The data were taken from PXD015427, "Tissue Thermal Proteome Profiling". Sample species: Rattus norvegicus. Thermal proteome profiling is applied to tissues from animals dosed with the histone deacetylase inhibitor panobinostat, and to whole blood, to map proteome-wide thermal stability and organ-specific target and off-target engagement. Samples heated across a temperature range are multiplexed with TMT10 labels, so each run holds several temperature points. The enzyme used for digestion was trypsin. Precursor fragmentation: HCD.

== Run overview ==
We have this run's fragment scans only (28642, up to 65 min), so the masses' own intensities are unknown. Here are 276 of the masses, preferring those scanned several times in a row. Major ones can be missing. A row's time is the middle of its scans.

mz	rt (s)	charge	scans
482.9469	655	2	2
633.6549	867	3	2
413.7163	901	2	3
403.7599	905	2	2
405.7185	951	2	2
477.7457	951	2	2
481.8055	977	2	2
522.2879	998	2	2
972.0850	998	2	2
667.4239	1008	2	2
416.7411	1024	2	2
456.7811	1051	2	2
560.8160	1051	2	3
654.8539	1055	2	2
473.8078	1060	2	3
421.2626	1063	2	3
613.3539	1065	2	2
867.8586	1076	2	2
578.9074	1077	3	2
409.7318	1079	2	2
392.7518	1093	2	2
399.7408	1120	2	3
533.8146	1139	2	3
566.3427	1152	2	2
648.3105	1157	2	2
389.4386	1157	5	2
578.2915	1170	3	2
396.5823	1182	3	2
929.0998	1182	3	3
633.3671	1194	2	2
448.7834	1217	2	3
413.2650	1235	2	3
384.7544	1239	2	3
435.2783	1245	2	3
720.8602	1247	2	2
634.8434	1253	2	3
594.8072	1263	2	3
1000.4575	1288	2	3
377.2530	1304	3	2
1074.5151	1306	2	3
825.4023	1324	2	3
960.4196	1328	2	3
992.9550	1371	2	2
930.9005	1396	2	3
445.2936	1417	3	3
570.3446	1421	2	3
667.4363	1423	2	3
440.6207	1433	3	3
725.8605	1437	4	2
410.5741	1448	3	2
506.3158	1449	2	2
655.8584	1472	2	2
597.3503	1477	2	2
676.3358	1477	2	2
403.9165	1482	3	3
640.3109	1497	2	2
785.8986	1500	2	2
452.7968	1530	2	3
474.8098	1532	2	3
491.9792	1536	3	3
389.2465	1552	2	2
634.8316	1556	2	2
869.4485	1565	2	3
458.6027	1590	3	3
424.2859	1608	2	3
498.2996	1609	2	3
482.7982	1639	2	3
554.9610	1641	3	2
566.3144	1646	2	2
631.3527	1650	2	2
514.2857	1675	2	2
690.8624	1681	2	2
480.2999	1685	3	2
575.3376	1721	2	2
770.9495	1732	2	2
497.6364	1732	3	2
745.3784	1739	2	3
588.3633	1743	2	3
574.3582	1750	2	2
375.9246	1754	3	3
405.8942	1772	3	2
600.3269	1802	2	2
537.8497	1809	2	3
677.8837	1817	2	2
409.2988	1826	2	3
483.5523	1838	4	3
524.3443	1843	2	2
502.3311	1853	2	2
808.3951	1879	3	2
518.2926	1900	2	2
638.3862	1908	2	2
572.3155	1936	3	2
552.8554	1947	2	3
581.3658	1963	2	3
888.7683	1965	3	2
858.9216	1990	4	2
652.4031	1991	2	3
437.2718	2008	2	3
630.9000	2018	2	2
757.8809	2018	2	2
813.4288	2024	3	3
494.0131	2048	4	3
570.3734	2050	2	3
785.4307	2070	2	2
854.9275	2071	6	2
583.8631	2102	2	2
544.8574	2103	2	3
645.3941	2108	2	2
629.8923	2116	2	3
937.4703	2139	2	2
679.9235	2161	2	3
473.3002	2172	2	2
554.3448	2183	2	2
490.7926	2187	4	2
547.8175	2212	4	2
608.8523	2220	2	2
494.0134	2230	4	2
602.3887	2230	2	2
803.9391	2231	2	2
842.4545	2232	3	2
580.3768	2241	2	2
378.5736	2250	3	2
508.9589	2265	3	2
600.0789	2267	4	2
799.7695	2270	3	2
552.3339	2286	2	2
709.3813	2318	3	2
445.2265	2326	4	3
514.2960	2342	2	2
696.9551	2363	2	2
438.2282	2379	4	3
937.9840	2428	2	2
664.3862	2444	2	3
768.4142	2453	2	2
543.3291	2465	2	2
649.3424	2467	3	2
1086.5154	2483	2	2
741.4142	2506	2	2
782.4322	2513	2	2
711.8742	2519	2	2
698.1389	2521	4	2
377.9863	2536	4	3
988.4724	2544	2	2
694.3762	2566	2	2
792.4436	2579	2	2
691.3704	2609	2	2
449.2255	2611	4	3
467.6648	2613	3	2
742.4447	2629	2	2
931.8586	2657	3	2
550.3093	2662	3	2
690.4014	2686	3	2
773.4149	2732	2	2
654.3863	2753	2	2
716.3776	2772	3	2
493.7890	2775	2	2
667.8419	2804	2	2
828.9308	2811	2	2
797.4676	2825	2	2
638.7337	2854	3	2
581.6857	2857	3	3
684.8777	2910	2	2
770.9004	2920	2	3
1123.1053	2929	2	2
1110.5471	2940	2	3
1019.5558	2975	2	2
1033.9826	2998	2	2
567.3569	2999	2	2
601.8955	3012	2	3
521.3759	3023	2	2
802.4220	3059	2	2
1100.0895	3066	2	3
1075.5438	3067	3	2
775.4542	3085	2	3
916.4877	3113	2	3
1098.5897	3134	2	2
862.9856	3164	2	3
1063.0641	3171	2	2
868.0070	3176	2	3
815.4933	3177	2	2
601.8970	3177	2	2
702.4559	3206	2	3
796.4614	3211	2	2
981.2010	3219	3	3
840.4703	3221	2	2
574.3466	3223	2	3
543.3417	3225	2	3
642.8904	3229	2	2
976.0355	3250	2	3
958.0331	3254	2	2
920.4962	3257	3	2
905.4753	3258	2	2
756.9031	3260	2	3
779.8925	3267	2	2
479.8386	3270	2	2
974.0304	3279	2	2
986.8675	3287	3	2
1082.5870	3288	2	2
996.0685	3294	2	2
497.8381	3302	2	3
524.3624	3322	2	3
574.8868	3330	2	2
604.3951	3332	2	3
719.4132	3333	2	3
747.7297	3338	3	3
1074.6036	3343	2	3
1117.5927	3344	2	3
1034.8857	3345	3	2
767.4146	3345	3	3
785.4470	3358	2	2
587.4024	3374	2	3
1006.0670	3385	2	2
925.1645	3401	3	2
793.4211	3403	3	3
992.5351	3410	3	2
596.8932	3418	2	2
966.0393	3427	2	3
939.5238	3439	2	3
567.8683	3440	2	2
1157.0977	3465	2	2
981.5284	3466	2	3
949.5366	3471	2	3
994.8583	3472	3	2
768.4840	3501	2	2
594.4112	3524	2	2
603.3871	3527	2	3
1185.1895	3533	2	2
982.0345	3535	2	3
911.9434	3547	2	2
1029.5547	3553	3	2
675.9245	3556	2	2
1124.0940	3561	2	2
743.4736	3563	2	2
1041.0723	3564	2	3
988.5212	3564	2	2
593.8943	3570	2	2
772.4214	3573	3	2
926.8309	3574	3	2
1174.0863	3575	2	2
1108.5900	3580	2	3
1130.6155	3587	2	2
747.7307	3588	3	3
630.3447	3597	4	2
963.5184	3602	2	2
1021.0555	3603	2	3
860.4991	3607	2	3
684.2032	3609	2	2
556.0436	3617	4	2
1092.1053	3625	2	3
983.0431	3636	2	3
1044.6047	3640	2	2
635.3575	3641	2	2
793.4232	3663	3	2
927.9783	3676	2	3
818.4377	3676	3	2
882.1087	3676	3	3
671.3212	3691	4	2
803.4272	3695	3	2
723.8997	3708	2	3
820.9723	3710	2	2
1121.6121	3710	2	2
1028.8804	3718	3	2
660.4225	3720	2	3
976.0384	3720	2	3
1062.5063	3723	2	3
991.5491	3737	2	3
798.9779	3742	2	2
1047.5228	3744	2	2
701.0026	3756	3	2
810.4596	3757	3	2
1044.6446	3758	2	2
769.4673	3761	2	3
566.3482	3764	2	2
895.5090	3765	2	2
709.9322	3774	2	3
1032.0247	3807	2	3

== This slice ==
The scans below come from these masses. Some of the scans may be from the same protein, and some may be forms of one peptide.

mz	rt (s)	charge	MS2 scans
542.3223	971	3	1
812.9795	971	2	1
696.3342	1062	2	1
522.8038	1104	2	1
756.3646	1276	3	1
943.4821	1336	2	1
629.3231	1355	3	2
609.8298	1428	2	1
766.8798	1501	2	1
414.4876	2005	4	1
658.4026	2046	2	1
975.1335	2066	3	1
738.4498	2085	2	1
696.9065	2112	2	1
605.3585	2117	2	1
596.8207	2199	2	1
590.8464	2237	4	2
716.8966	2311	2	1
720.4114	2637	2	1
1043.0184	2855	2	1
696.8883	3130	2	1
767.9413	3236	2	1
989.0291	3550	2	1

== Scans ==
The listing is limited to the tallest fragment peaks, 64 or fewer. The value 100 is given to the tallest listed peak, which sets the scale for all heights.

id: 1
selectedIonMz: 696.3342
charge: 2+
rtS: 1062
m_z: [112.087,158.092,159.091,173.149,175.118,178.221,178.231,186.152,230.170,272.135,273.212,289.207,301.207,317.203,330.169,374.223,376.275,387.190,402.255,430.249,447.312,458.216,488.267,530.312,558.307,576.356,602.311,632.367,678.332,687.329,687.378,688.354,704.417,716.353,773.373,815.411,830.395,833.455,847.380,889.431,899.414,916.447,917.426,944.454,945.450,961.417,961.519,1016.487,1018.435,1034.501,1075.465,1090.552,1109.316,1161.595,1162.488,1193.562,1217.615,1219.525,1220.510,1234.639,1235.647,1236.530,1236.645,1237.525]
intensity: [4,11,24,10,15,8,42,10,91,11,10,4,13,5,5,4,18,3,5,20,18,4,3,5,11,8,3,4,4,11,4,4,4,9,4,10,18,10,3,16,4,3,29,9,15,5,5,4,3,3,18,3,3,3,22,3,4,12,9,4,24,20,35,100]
Labelled peaks:
230.170: tag ion
917.426: b11
159.091: immonium W
1075.465: y14
830.395: b10
889.431: a11
175.118: y1
272.135: y3-17
687.329: parent-18(2+)
158.092: y1-17
716.353: b8
961.417: y12
317.203: b1
773.373: b9
289.207: a1
112.087: immonium R-17
688.354: a8
458.216: y4-17
899.414: b11-18
374.223: b2
847.380: y10
488.267: b4
602.311: b6
1018.435: y13
Best hit: [+229.1629]-SGGGGGGGGGSWGGR
Match probability: 0.99
Likely co-fragmented peptide: [+229.1629]-AEQEQEAK[+229.1629], 2+, precursor 695.88. Ions: y1 376.275, b2 430.249, y2 447.312, b3 558.307, y3 576.356, y4 704.417, b5 815.411, y5 833.455, b6 944.454, y6 961.519, y7 1090.552

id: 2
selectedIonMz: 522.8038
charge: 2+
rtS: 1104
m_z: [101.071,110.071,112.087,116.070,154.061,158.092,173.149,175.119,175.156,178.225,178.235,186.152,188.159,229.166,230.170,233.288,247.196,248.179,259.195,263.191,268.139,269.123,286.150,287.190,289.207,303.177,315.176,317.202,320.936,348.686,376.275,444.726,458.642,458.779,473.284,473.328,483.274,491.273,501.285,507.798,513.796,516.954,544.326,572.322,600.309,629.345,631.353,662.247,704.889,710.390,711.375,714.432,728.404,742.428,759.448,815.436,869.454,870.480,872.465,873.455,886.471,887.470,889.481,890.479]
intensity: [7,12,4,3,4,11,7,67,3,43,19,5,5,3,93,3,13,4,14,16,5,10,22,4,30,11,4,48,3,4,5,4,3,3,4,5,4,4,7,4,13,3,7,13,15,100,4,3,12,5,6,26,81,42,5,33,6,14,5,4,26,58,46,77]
Labelled peaks:
629.345: b5
230.170: tag ion
728.404: y7
175.119: y1
317.202: b1
742.428: b6
289.207: a1
714.432: a6
286.150: y2-17
870.480: b7
572.322: b4
513.796: parent-18(2+)
303.177: y2
158.092: y1-17
101.071: immonium Q
544.326: y5
501.285: b3
711.375: y7-17
710.390: y7-18
473.284: y4
112.087: immonium R-17
483.274: b3-18
631.353: y6
Best hit: [+229.1629]-SPSAGIQR
Match probability: 0.99

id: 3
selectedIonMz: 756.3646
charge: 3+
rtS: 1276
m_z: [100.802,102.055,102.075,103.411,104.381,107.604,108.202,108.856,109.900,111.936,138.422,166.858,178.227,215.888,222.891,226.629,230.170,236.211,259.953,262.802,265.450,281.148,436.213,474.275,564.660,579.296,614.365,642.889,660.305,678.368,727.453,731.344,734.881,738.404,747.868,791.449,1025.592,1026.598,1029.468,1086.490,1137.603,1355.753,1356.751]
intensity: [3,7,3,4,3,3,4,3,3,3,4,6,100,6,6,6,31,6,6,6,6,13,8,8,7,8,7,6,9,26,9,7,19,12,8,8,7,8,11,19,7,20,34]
Labelled peaks:
230.170: tag ion
678.368: b4
1086.490: y11
1029.468: y10
727.453: b5-64
660.305: y6
791.449: b5
436.213: y4
579.296: b3
614.365: b4-64
731.344: y7
102.055: immonium E
Best hit: [+229.1629]-M[+15.9949]TTVLSESSGPSNASHSSSR
Match probability: 0.90

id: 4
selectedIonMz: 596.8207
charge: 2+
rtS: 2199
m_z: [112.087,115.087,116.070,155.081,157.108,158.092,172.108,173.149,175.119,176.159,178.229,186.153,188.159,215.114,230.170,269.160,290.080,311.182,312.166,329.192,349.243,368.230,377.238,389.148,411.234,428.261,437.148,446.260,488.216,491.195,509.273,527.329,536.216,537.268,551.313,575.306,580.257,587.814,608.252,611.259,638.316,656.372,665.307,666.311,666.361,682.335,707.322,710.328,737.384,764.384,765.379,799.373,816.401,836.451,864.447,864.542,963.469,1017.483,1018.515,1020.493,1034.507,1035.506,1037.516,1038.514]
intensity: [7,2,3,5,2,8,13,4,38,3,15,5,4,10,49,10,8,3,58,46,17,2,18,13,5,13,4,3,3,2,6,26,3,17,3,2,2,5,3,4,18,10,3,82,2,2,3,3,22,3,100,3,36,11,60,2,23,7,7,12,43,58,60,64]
Labelled peaks:
765.379: b4
666.311: b3
864.447: b5
312.166: y3-17
230.170: tag ion
329.192: y3
175.119: y1
816.401: y7
527.329: y5
737.384: a4
377.238: b1
638.316: a3
537.268: b2
349.243: a1
428.261: y4
389.148: internal-C[+57.0215]EV
836.451: a5
656.372: y6
215.114: y2-17
290.080: internal-C[+57.0215]E
158.092: y1-17
1018.515: b7
112.087: immonium R-17
509.273: a2
155.081: internal-PG
587.814: parent-18(2+)
411.234: y4-17
799.373: y7-17
488.216: internal-C[+57.0215]EVV
311.182: y3-18
157.108: y1-18
Best hit: [+229.1629]-FC[+57.0215]EVVPGR
Match probability: 0.99

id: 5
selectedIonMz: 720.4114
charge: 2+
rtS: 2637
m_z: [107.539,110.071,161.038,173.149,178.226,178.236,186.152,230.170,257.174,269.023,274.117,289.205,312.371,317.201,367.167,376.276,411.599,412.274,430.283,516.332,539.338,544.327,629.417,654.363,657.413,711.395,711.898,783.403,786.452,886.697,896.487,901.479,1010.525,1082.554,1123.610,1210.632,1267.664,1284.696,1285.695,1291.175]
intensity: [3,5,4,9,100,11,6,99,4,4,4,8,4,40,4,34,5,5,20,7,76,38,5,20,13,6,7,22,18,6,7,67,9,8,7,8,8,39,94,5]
Labelled peaks:
230.170: tag ion
539.338: y2
901.479: b6
317.201: b1
544.327: b3
376.276: y1
783.403: y4
654.363: y3
430.283: b2
786.452: b5
657.413: b4
1010.525: y6
289.205: a1
896.487: y5
1123.610: y7
516.332: a3
711.898: parent-17(2+)
711.395: parent-18(2+)
629.417: a4
412.274: b2-18
Best hit: [+229.1629]-SLNLEDYK[+229.1629]
Match probability: 0.99

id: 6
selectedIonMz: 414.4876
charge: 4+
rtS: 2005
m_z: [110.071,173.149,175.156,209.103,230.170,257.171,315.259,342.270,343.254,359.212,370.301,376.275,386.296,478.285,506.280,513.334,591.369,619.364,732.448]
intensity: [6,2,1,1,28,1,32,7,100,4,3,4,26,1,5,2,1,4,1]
Labelled peaks:
230.170: tag ion
110.071: immonium H
506.280: b2
359.212: b1
619.364: b3
376.275: y1
513.334: y2
478.285: a2
257.171: y2(2+)
732.448: b4
591.369: a3
Best hit: [+229.1629]-EFLIHASDHK[+229.1629]
Match probability: 0.90

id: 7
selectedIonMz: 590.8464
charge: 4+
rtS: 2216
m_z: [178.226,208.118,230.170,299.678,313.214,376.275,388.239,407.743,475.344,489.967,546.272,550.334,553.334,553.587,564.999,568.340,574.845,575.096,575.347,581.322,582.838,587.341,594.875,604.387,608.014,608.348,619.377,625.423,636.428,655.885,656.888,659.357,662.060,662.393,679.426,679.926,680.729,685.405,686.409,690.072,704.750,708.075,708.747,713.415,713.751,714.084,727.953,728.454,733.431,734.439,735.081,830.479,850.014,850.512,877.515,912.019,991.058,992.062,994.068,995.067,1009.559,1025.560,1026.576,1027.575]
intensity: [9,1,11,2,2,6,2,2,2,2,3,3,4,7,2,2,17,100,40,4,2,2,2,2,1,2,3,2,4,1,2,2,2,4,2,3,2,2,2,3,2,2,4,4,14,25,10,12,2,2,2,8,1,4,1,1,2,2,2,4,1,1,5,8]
Labelled peaks:
574.845: parent-64(4+)
728.454: y9(2+) iso1
230.170: tag ion
727.953: y9(2+)
830.479: y5
376.275: y1
662.393: y13(3+) iso1
679.926: y8(2+) iso1
475.344: y2
604.387: y3
679.426: y8(2+)
662.060: y13(3+)
733.431: y4
850.014: y11(2+)
Best hit: [+229.1629]-M[+15.9949]ERPFPGIK[+229.1629]PEEVK[+229.1629]
Match probability: 0.90

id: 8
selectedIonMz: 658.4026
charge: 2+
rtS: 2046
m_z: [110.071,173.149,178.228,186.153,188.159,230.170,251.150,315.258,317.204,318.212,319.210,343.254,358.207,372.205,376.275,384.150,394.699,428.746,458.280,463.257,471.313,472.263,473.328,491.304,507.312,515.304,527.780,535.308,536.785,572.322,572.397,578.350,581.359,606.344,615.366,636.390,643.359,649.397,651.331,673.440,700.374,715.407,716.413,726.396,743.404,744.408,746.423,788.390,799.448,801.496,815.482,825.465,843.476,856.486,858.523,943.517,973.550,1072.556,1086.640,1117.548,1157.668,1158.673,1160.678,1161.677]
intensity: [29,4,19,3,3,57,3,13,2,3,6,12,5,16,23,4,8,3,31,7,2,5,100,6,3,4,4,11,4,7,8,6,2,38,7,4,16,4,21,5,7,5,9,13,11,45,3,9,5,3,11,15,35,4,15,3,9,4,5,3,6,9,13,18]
Labelled peaks:
473.328: y2
230.170: tag ion
744.408: b6
843.476: b7
458.280: b2
376.275: y1
643.359: b5
858.523: y7
825.465: b7-18
726.396: b6-18
315.258: a1
343.254: b1
815.482: a7
716.413: a6
973.550: y8
572.397: y3
615.366: a5
572.322: b4
673.440: y4
649.397: parent-18(2+)
515.304: b3
801.496: y6
Best hit: [+229.1629]-LDGGATVPK[+229.1629]
Match probability: 0.99
Likely co-fragmented peptide: [+229.1629]-GTFAHLSELHC[+57.0215]DK[+229.1629], 3+, precursor 658.35. Ions: y2 491.304, b3 535.308, b4 606.344, y3 651.331, b5 743.404, y4 788.390, b6 856.486, b7 943.517, b8 1072.556, y7 1117.548

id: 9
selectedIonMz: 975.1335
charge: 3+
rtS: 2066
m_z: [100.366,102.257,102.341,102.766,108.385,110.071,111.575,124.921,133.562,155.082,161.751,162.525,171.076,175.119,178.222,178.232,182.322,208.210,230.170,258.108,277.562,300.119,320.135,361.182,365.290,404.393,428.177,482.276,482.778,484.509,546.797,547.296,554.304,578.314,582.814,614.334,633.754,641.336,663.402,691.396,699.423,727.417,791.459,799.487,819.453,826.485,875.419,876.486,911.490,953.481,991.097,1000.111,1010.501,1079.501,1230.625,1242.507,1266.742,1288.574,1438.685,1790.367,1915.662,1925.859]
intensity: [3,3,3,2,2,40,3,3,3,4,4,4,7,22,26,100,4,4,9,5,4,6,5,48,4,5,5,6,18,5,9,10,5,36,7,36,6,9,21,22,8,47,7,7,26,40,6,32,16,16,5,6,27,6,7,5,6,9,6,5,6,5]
Labelled peaks:
361.182: y3
727.417: b5
110.071: immonium H
826.485: b6
614.334: b4
175.119: y1
547.296: b8(2+) iso1
230.170: tag ion
1288.574: y13
546.797: b8(2+)
699.423: a5
482.276: b7(2+)
875.419: y9
Best hit: [+229.1629]-GPETIVHEAQDAGTPNSDATGAVDGER
Match probability: 0.90

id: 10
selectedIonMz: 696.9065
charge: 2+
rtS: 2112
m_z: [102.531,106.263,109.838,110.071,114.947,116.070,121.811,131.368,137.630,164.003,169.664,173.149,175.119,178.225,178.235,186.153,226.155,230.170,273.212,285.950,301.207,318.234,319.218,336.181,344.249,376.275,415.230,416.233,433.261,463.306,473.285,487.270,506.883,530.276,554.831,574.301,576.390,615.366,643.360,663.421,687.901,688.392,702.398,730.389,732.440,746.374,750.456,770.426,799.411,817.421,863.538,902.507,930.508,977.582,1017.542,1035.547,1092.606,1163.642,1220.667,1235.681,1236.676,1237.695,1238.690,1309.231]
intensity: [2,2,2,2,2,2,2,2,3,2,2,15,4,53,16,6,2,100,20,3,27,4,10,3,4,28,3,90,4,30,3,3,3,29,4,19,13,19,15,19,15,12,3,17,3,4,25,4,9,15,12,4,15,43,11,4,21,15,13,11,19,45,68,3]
Labelled peaks:
230.170: tag ion
416.233: b2
977.582: y7
463.306: y2
530.276: b3
376.275: y1
301.207: b1
750.456: y5
1092.606: y8
273.212: a1
615.366: a4
663.421: y4
730.389: b5
817.421: b6
687.901: parent-18(2+)
930.508: b7
643.360: b4
576.390: y3
688.392: parent-17(2+)
863.538: y6
1017.542: b8
799.411: b6-18
902.507: a7
732.440: y5-18
702.398: a5
Best hit: [+229.1629]-AN[+0.9840]NLSSLSK[+229.1629]
Match probability: 0.99

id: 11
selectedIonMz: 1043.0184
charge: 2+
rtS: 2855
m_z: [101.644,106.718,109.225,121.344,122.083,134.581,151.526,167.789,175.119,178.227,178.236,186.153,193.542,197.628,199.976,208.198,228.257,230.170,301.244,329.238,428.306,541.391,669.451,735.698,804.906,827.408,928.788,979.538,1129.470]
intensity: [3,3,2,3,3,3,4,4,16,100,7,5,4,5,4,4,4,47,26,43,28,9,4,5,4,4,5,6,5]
Labelled peaks:
230.170: tag ion
329.238: b1
428.306: b2
301.244: a1
175.119: y1
541.391: b3
1129.470: y9
669.451: b4
Best hit: [+229.1629]-VVLQTGESASEC[+57.0215]FC[+57.0215]LR
Match probability: 0.90

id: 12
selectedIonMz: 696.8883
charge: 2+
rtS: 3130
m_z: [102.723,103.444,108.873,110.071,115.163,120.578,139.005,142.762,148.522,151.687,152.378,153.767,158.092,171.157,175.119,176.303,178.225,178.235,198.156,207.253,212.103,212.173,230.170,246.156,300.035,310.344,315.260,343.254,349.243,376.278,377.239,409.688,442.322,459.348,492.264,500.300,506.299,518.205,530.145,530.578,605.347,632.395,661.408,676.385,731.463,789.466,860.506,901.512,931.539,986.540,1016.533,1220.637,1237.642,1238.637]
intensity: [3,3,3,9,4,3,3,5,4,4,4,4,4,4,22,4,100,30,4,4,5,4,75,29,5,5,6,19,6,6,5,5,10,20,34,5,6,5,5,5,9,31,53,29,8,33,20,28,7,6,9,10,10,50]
Labelled peaks:
230.170: tag ion
492.264: b2
789.466: b5
676.385: b4
246.156: y2
901.512: y9
175.119: y1
860.506: b6
1016.533: y10
605.347: b3
931.539: b7
349.243: a1
377.239: b1
158.092: y1-17
Best hit: [+229.1629]-FDLALAASEAR
Match probability: 0.99

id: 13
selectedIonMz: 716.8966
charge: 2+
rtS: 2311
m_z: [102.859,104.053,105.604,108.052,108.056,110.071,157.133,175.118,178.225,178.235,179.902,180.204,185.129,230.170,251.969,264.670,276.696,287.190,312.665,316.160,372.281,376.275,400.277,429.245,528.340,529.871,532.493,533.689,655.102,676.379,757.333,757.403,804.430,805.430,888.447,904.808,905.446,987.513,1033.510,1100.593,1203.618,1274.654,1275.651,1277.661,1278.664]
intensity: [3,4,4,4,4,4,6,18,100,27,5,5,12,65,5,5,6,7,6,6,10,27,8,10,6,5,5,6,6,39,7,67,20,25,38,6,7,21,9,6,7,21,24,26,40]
Labelled peaks:
757.403: b5
230.170: tag ion
676.379: y6
888.447: b6
987.513: b7
175.118: y1
429.245: y4-17
372.281: a2
1033.510: y9
400.277: b2
905.446: y8
287.190: b1
316.160: y3-17
1100.593: b8
528.340: b3
104.053: immonium M
Best hit: [+229.1629]-GLQNDMVLGTR
Match probability: 0.90

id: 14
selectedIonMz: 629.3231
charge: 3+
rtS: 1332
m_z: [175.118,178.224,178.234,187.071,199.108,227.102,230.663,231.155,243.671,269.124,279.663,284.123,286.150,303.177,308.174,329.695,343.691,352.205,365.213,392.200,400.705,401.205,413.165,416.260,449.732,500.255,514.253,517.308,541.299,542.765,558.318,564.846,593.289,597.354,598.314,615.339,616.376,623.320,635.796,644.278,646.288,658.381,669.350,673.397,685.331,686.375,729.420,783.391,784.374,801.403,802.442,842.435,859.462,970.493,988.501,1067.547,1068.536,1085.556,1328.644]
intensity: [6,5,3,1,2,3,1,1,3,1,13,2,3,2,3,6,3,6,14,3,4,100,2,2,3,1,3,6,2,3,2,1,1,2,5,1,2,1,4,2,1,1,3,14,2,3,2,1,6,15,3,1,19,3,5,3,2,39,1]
Labelled peaks:
401.205: b6(2+)
1085.556: y10
859.462: y8
801.403: b6
673.397: y6
279.663: b3(2+)
784.374: b6-17
517.308: y4
175.118: y1
598.314: b4-17
988.501: y9
635.796: b11(2+)
1067.547: y10-18
669.350: b5-17
449.732: b7(2+)
802.442: y7
392.200: b6-18(2+)
286.150: y2-17
343.691: b5(2+)
970.493: y9-18
514.253: b8(2+)
308.174: b4(2+)
686.375: b5
227.102: internal-PE
542.765: b9(2+)
199.108: internal-PE-28
416.260: y3
1068.536: y10-17
558.318: b3
413.165: internal-ADPE
685.331: b12(2+)
303.177: y2
284.123: internal-ADP
616.376: y5
658.381: a5
783.391: b6-18
842.435: y8-17
623.320: parent-18(3+)
187.071: internal-AD
1328.644: y13
615.339: b4
Best hit: [+229.1629]-RGDGADPEGEGVTLQR
Match probability: 0.99

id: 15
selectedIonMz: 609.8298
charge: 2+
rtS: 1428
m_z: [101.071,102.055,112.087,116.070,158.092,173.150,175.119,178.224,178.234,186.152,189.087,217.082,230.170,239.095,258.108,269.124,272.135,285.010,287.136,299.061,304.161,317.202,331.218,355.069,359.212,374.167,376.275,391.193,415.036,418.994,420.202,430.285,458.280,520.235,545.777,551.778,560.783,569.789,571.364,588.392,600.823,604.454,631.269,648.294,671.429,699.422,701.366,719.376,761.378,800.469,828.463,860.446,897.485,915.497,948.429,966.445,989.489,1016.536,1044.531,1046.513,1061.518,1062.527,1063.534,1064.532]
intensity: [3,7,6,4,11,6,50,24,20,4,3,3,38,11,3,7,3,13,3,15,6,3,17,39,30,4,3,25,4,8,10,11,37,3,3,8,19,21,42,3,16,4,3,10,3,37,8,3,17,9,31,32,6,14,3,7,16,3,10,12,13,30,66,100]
Labelled peaks:
175.119: y1
571.364: b3
230.170: tag ion
699.422: b4
458.280: b2
860.446: y7
828.463: b5
359.212: b1
391.193: y3
761.378: y6
331.218: a1
600.823: parent-18(2+)
915.497: b6
158.092: y1-17
430.285: a2
1044.531: b7
648.294: y5
800.469: a5
102.055: immonium E
304.161: y2
897.485: b6-18
112.087: immonium R-17
374.167: y3-17
631.269: y5-17
287.136: y2-17
189.087: internal-ES-28
520.235: y4
258.108: internal-QE
217.082: internal-ES
101.071: immonium Q
671.429: a4
Best hit: [+229.1629]-EVLQESER
Match probability: 0.99

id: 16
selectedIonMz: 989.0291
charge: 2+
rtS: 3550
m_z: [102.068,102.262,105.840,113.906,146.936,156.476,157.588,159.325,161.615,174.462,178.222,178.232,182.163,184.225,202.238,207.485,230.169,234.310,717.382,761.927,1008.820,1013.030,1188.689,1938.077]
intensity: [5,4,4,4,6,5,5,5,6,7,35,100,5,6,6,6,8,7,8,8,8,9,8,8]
Labelled peaks: no assignments
Best hit: unknown

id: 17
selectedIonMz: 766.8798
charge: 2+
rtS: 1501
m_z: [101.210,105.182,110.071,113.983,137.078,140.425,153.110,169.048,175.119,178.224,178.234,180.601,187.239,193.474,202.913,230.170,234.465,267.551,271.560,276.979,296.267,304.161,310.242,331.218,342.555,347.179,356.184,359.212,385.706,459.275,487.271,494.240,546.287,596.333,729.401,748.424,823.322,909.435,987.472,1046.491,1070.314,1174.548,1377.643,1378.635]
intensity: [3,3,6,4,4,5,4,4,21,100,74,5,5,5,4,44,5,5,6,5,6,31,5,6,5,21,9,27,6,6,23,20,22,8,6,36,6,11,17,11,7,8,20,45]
Labelled peaks:
230.170: tag ion
304.161: y2
359.212: b1
487.271: b2
546.287: y4
175.119: y1
494.240: b6(2+)
987.472: b6
1046.491: y8
909.435: y7
1174.548: y9
596.333: a3
331.218: a1
459.275: a2
110.071: immonium H
Best hit: [+229.1629]-EQHSFELEER
Match probability: 0.99

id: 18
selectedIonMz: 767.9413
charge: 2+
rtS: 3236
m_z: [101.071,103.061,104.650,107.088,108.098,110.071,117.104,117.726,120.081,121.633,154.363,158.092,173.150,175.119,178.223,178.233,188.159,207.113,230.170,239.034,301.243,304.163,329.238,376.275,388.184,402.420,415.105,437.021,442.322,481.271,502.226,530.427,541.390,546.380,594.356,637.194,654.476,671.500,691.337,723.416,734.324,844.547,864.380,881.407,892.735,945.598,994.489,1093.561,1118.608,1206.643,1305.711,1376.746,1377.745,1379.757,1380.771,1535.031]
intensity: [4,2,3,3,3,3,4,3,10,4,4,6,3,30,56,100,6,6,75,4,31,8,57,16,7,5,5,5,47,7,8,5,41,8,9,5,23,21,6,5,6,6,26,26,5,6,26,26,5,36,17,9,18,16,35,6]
Labelled peaks:
230.170: tag ion
329.238: b1
442.322: b2
541.390: b3
1206.643: y10
301.243: a1
175.119: y1
994.489: y8
864.380: y7-17
1093.561: y9
881.407: y7
654.476: b4
502.226: y4-17
304.163: y2
388.184: y3-17
691.337: y6
844.547: b5
158.092: y1-17
945.598: b6
Best hit: [+229.1629]-VIVLW[+3.9949]TANTER
Match probability: 0.90

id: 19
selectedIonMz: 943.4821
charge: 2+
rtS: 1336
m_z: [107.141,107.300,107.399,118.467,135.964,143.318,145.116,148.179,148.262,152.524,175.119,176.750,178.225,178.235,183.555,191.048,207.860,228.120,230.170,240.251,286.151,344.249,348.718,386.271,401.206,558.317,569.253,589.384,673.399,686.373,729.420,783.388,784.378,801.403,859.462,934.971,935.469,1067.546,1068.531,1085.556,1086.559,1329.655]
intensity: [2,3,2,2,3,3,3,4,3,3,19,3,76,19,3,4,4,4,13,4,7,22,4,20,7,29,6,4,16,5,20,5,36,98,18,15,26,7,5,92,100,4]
The same neutral mass as scan 14, in a different charge state and at about the same time. Shared peaks include that scan's b3, b5, b6, y1, y6, y8 and y10.
Labelled peaks:
1086.559: y10 iso1
801.403: b6
1085.556: y10
784.378: b6-17
558.317: b3
935.469: parent-17(2+) iso1
386.271: b1
175.119: y1
859.462: y8
673.399: y6
934.971: parent-17(2+)
230.170: tag ion
286.151: y2-17
1067.546: y10-18
569.253: internal-PEGEGV
1068.531: y10-17
686.373: b5
783.388: b6-18
Best hit: [+229.1629]-RGDGADPEGEGVTLQR
Match probability: 0.90

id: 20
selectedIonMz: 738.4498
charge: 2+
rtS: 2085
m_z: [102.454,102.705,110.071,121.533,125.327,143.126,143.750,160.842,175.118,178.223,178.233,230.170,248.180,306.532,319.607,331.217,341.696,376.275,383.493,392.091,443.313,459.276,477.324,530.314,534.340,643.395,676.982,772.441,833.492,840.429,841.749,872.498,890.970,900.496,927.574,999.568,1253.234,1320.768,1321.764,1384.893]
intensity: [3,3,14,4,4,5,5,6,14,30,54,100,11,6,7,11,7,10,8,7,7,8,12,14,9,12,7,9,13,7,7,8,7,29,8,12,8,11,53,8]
Labelled peaks:
230.170: tag ion
900.496: b6
530.314: b3
833.492: y5
477.324: y2
643.395: b4
999.568: b7
331.217: b1
376.275: y1
772.441: b5
872.498: a6
459.276: b2
Best hit: [+229.1629]-TQALEQVTK[+229.1629]
Match probability: 0.90

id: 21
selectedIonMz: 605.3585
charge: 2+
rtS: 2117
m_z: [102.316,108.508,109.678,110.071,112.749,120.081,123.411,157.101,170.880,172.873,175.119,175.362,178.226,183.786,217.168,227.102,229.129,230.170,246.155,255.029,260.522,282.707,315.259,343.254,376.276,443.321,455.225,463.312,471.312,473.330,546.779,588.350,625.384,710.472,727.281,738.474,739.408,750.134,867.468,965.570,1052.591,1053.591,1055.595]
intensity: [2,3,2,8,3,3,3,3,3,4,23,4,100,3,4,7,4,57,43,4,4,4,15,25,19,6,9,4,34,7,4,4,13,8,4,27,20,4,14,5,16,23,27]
Labelled peaks:
230.170: tag ion
246.155: y2
471.312: b2
738.474: b5
343.254: b1
175.119: y1
739.408: y7
315.259: a1
867.468: y8
625.384: b4
455.225: y4-17
710.472: a5
443.321: a2
229.129: y2-17
Best hit: [+229.1629]-LQPGLPEAR
Match probability: 0.98

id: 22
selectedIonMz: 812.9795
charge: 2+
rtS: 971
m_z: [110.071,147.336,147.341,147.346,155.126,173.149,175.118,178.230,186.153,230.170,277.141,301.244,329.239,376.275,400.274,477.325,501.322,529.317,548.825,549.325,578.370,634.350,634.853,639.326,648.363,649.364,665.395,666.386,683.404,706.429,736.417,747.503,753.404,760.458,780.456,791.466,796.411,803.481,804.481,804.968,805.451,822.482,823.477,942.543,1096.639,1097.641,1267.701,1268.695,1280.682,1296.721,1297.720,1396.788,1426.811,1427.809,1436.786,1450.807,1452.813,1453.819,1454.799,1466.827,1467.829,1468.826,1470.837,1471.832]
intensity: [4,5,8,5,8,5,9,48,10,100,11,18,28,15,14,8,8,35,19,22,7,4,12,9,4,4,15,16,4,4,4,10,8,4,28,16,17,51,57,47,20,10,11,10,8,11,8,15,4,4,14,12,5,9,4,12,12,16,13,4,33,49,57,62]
Labelled peaks:
230.170: tag ion
803.481: y5
529.317: b3
329.239: b1
549.325: y7(2+) iso1
805.451: b5-17
548.825: y7(2+)
301.244: a1
376.275: y1
400.274: b2
1097.641: y7 iso1
822.482: b5
1096.639: y7
501.322: a3
477.325: y2
578.370: y3
110.071: immonium H
648.363: b4-18
1296.721: y9
706.429: y4
Best hit: [+229.1629]-VAEHRPQTTK[+229.1629]
Match probability: 0.99

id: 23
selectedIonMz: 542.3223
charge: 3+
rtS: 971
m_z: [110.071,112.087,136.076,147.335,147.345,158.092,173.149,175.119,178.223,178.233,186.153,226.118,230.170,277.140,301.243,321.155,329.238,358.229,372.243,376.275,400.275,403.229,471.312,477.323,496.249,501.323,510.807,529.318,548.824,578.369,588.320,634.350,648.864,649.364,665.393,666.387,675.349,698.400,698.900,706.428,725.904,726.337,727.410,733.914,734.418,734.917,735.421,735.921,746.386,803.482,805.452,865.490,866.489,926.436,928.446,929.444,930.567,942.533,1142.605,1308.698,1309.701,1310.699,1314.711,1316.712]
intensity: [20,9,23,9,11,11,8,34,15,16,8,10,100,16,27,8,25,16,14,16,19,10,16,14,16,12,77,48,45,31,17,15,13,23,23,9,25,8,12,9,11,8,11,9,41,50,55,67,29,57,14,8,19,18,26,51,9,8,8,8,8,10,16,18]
The same neutral mass as scan 22, in a different charge state and at about the same time. Recurring here: that scan's b2, b3, y1, y2, y3, y4, y5 and y7(2+).
Labelled peaks:
230.170: tag ion
803.482: y5
529.318: b3
548.824: y7(2+)
578.369: y3
301.243: a1
329.238: b1
110.071: immonium H
400.275: b2
376.275: y1
805.452: b5-17
477.323: y2
648.864: y9(2+)
501.323: a3
403.229: b5-17(2+)
112.087: immonium R-17
706.428: y4
Best hit: [+229.1629]-VAEHRPQTTK[+229.1629]
Match probability: 0.99
Likely co-fragmented peptide: [+229.1629]-QTESAYR, 2+, precursor 542.28. Ions: y1 175.119, y4 496.249, b3 588.320, b4 675.349, y6 726.337, b5 746.386

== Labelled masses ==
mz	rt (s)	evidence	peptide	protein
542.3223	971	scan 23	[+229.1629]-VAEHRPQTTK[+229.1629]	Ano1
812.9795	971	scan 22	[+229.1629]-VAEHRPQTTK[+229.1629]	Ano1
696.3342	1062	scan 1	[+229.1629]-SGGGGGGGGGSWGGR	Hnrnpa0
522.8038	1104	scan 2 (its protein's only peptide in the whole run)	[+229.1629]-SPSAGIQR	Cdca3 (rests on one peptide)
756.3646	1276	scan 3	[+229.1629]-M[+15.9949]TTVLSESSGPSNASHSSSR	C2cd2l
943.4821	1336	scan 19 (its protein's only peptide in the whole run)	[+229.1629]-RGDGADPEGEGVTLQR	Slc7a5 (rests on one peptide)
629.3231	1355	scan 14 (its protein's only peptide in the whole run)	[+229.1629]-RGDGADPEGEGVTLQR	Slc7a5 (rests on one peptide)
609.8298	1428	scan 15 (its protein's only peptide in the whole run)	[+229.1629]-EVLQESER	Tmpo (rests on one peptide)
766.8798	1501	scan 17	[+229.1629]-EQHSFELEER	Similar to RIKEN cDNA 5730596K20 (Predicted) (A6HZQ2)
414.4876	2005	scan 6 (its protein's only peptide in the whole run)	[+229.1629]-EFLIHASDHK[+229.1629]	Clec12b (rests on one peptide)
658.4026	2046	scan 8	[+229.1629]-LDGGATVPK[+229.1629]	Carmil1
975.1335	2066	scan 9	[+229.1629]-GPETIVHEAQDAGTPNSDATGAVDGER	Ano1
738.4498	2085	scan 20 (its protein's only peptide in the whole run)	[+229.1629]-TQALEQVTK[+229.1629]	Itpkc (rests on one peptide)
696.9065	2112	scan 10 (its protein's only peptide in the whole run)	[+229.1629]-AN[+0.9840]NLSSLSK[+229.1629]	Sec22b (rests on one peptide)
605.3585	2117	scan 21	[+229.1629]-LQPGLPEAR	Carmil1
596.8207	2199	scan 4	[+229.1629]-FC[+57.0215]EVVPGR	Isyna1
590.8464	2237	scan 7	[+229.1629]-M[+15.9949]ERPFPGIK[+229.1629]PEEVK[+229.1629]	Isyna1
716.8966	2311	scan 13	[+229.1629]-GLQNDMVLGTR	Ano1
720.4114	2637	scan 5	[+229.1629]-SLNLEDYK[+229.1629]	Rtf1
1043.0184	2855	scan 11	[+229.1629]-VVLQTGESASEC[+57.0215]FC[+57.0215]LR	Trappc11
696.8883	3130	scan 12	[+229.1629]-FDLALAASEAR	Ctr9
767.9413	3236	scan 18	[+229.1629]-VIVLW[+3.9949]TANTER	Isyna1
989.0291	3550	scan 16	unknown	-

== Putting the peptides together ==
- Scans 4, 7 and 18: 3 peptides of Inositol-3-phosphate synthase 1 (Isyna1, Q6AYK3). These scans cover residues 223-241 and 508-521 of its 557 residues.
- Scans 8 and 21: 2 peptides of Capping protein regulator and myosin 1 linker 1 (Carmil1, A0A8I6A2B1). These scans cover residues 1209-1226 of its 1423 residues.
- Scans 9, 13, 22 and 23: 3 peptides of Anoctamin (Ano1, A0A8I5ZNW7). These scans cover residues 94-120, 206-216 and 332-341 of its 1109 residues.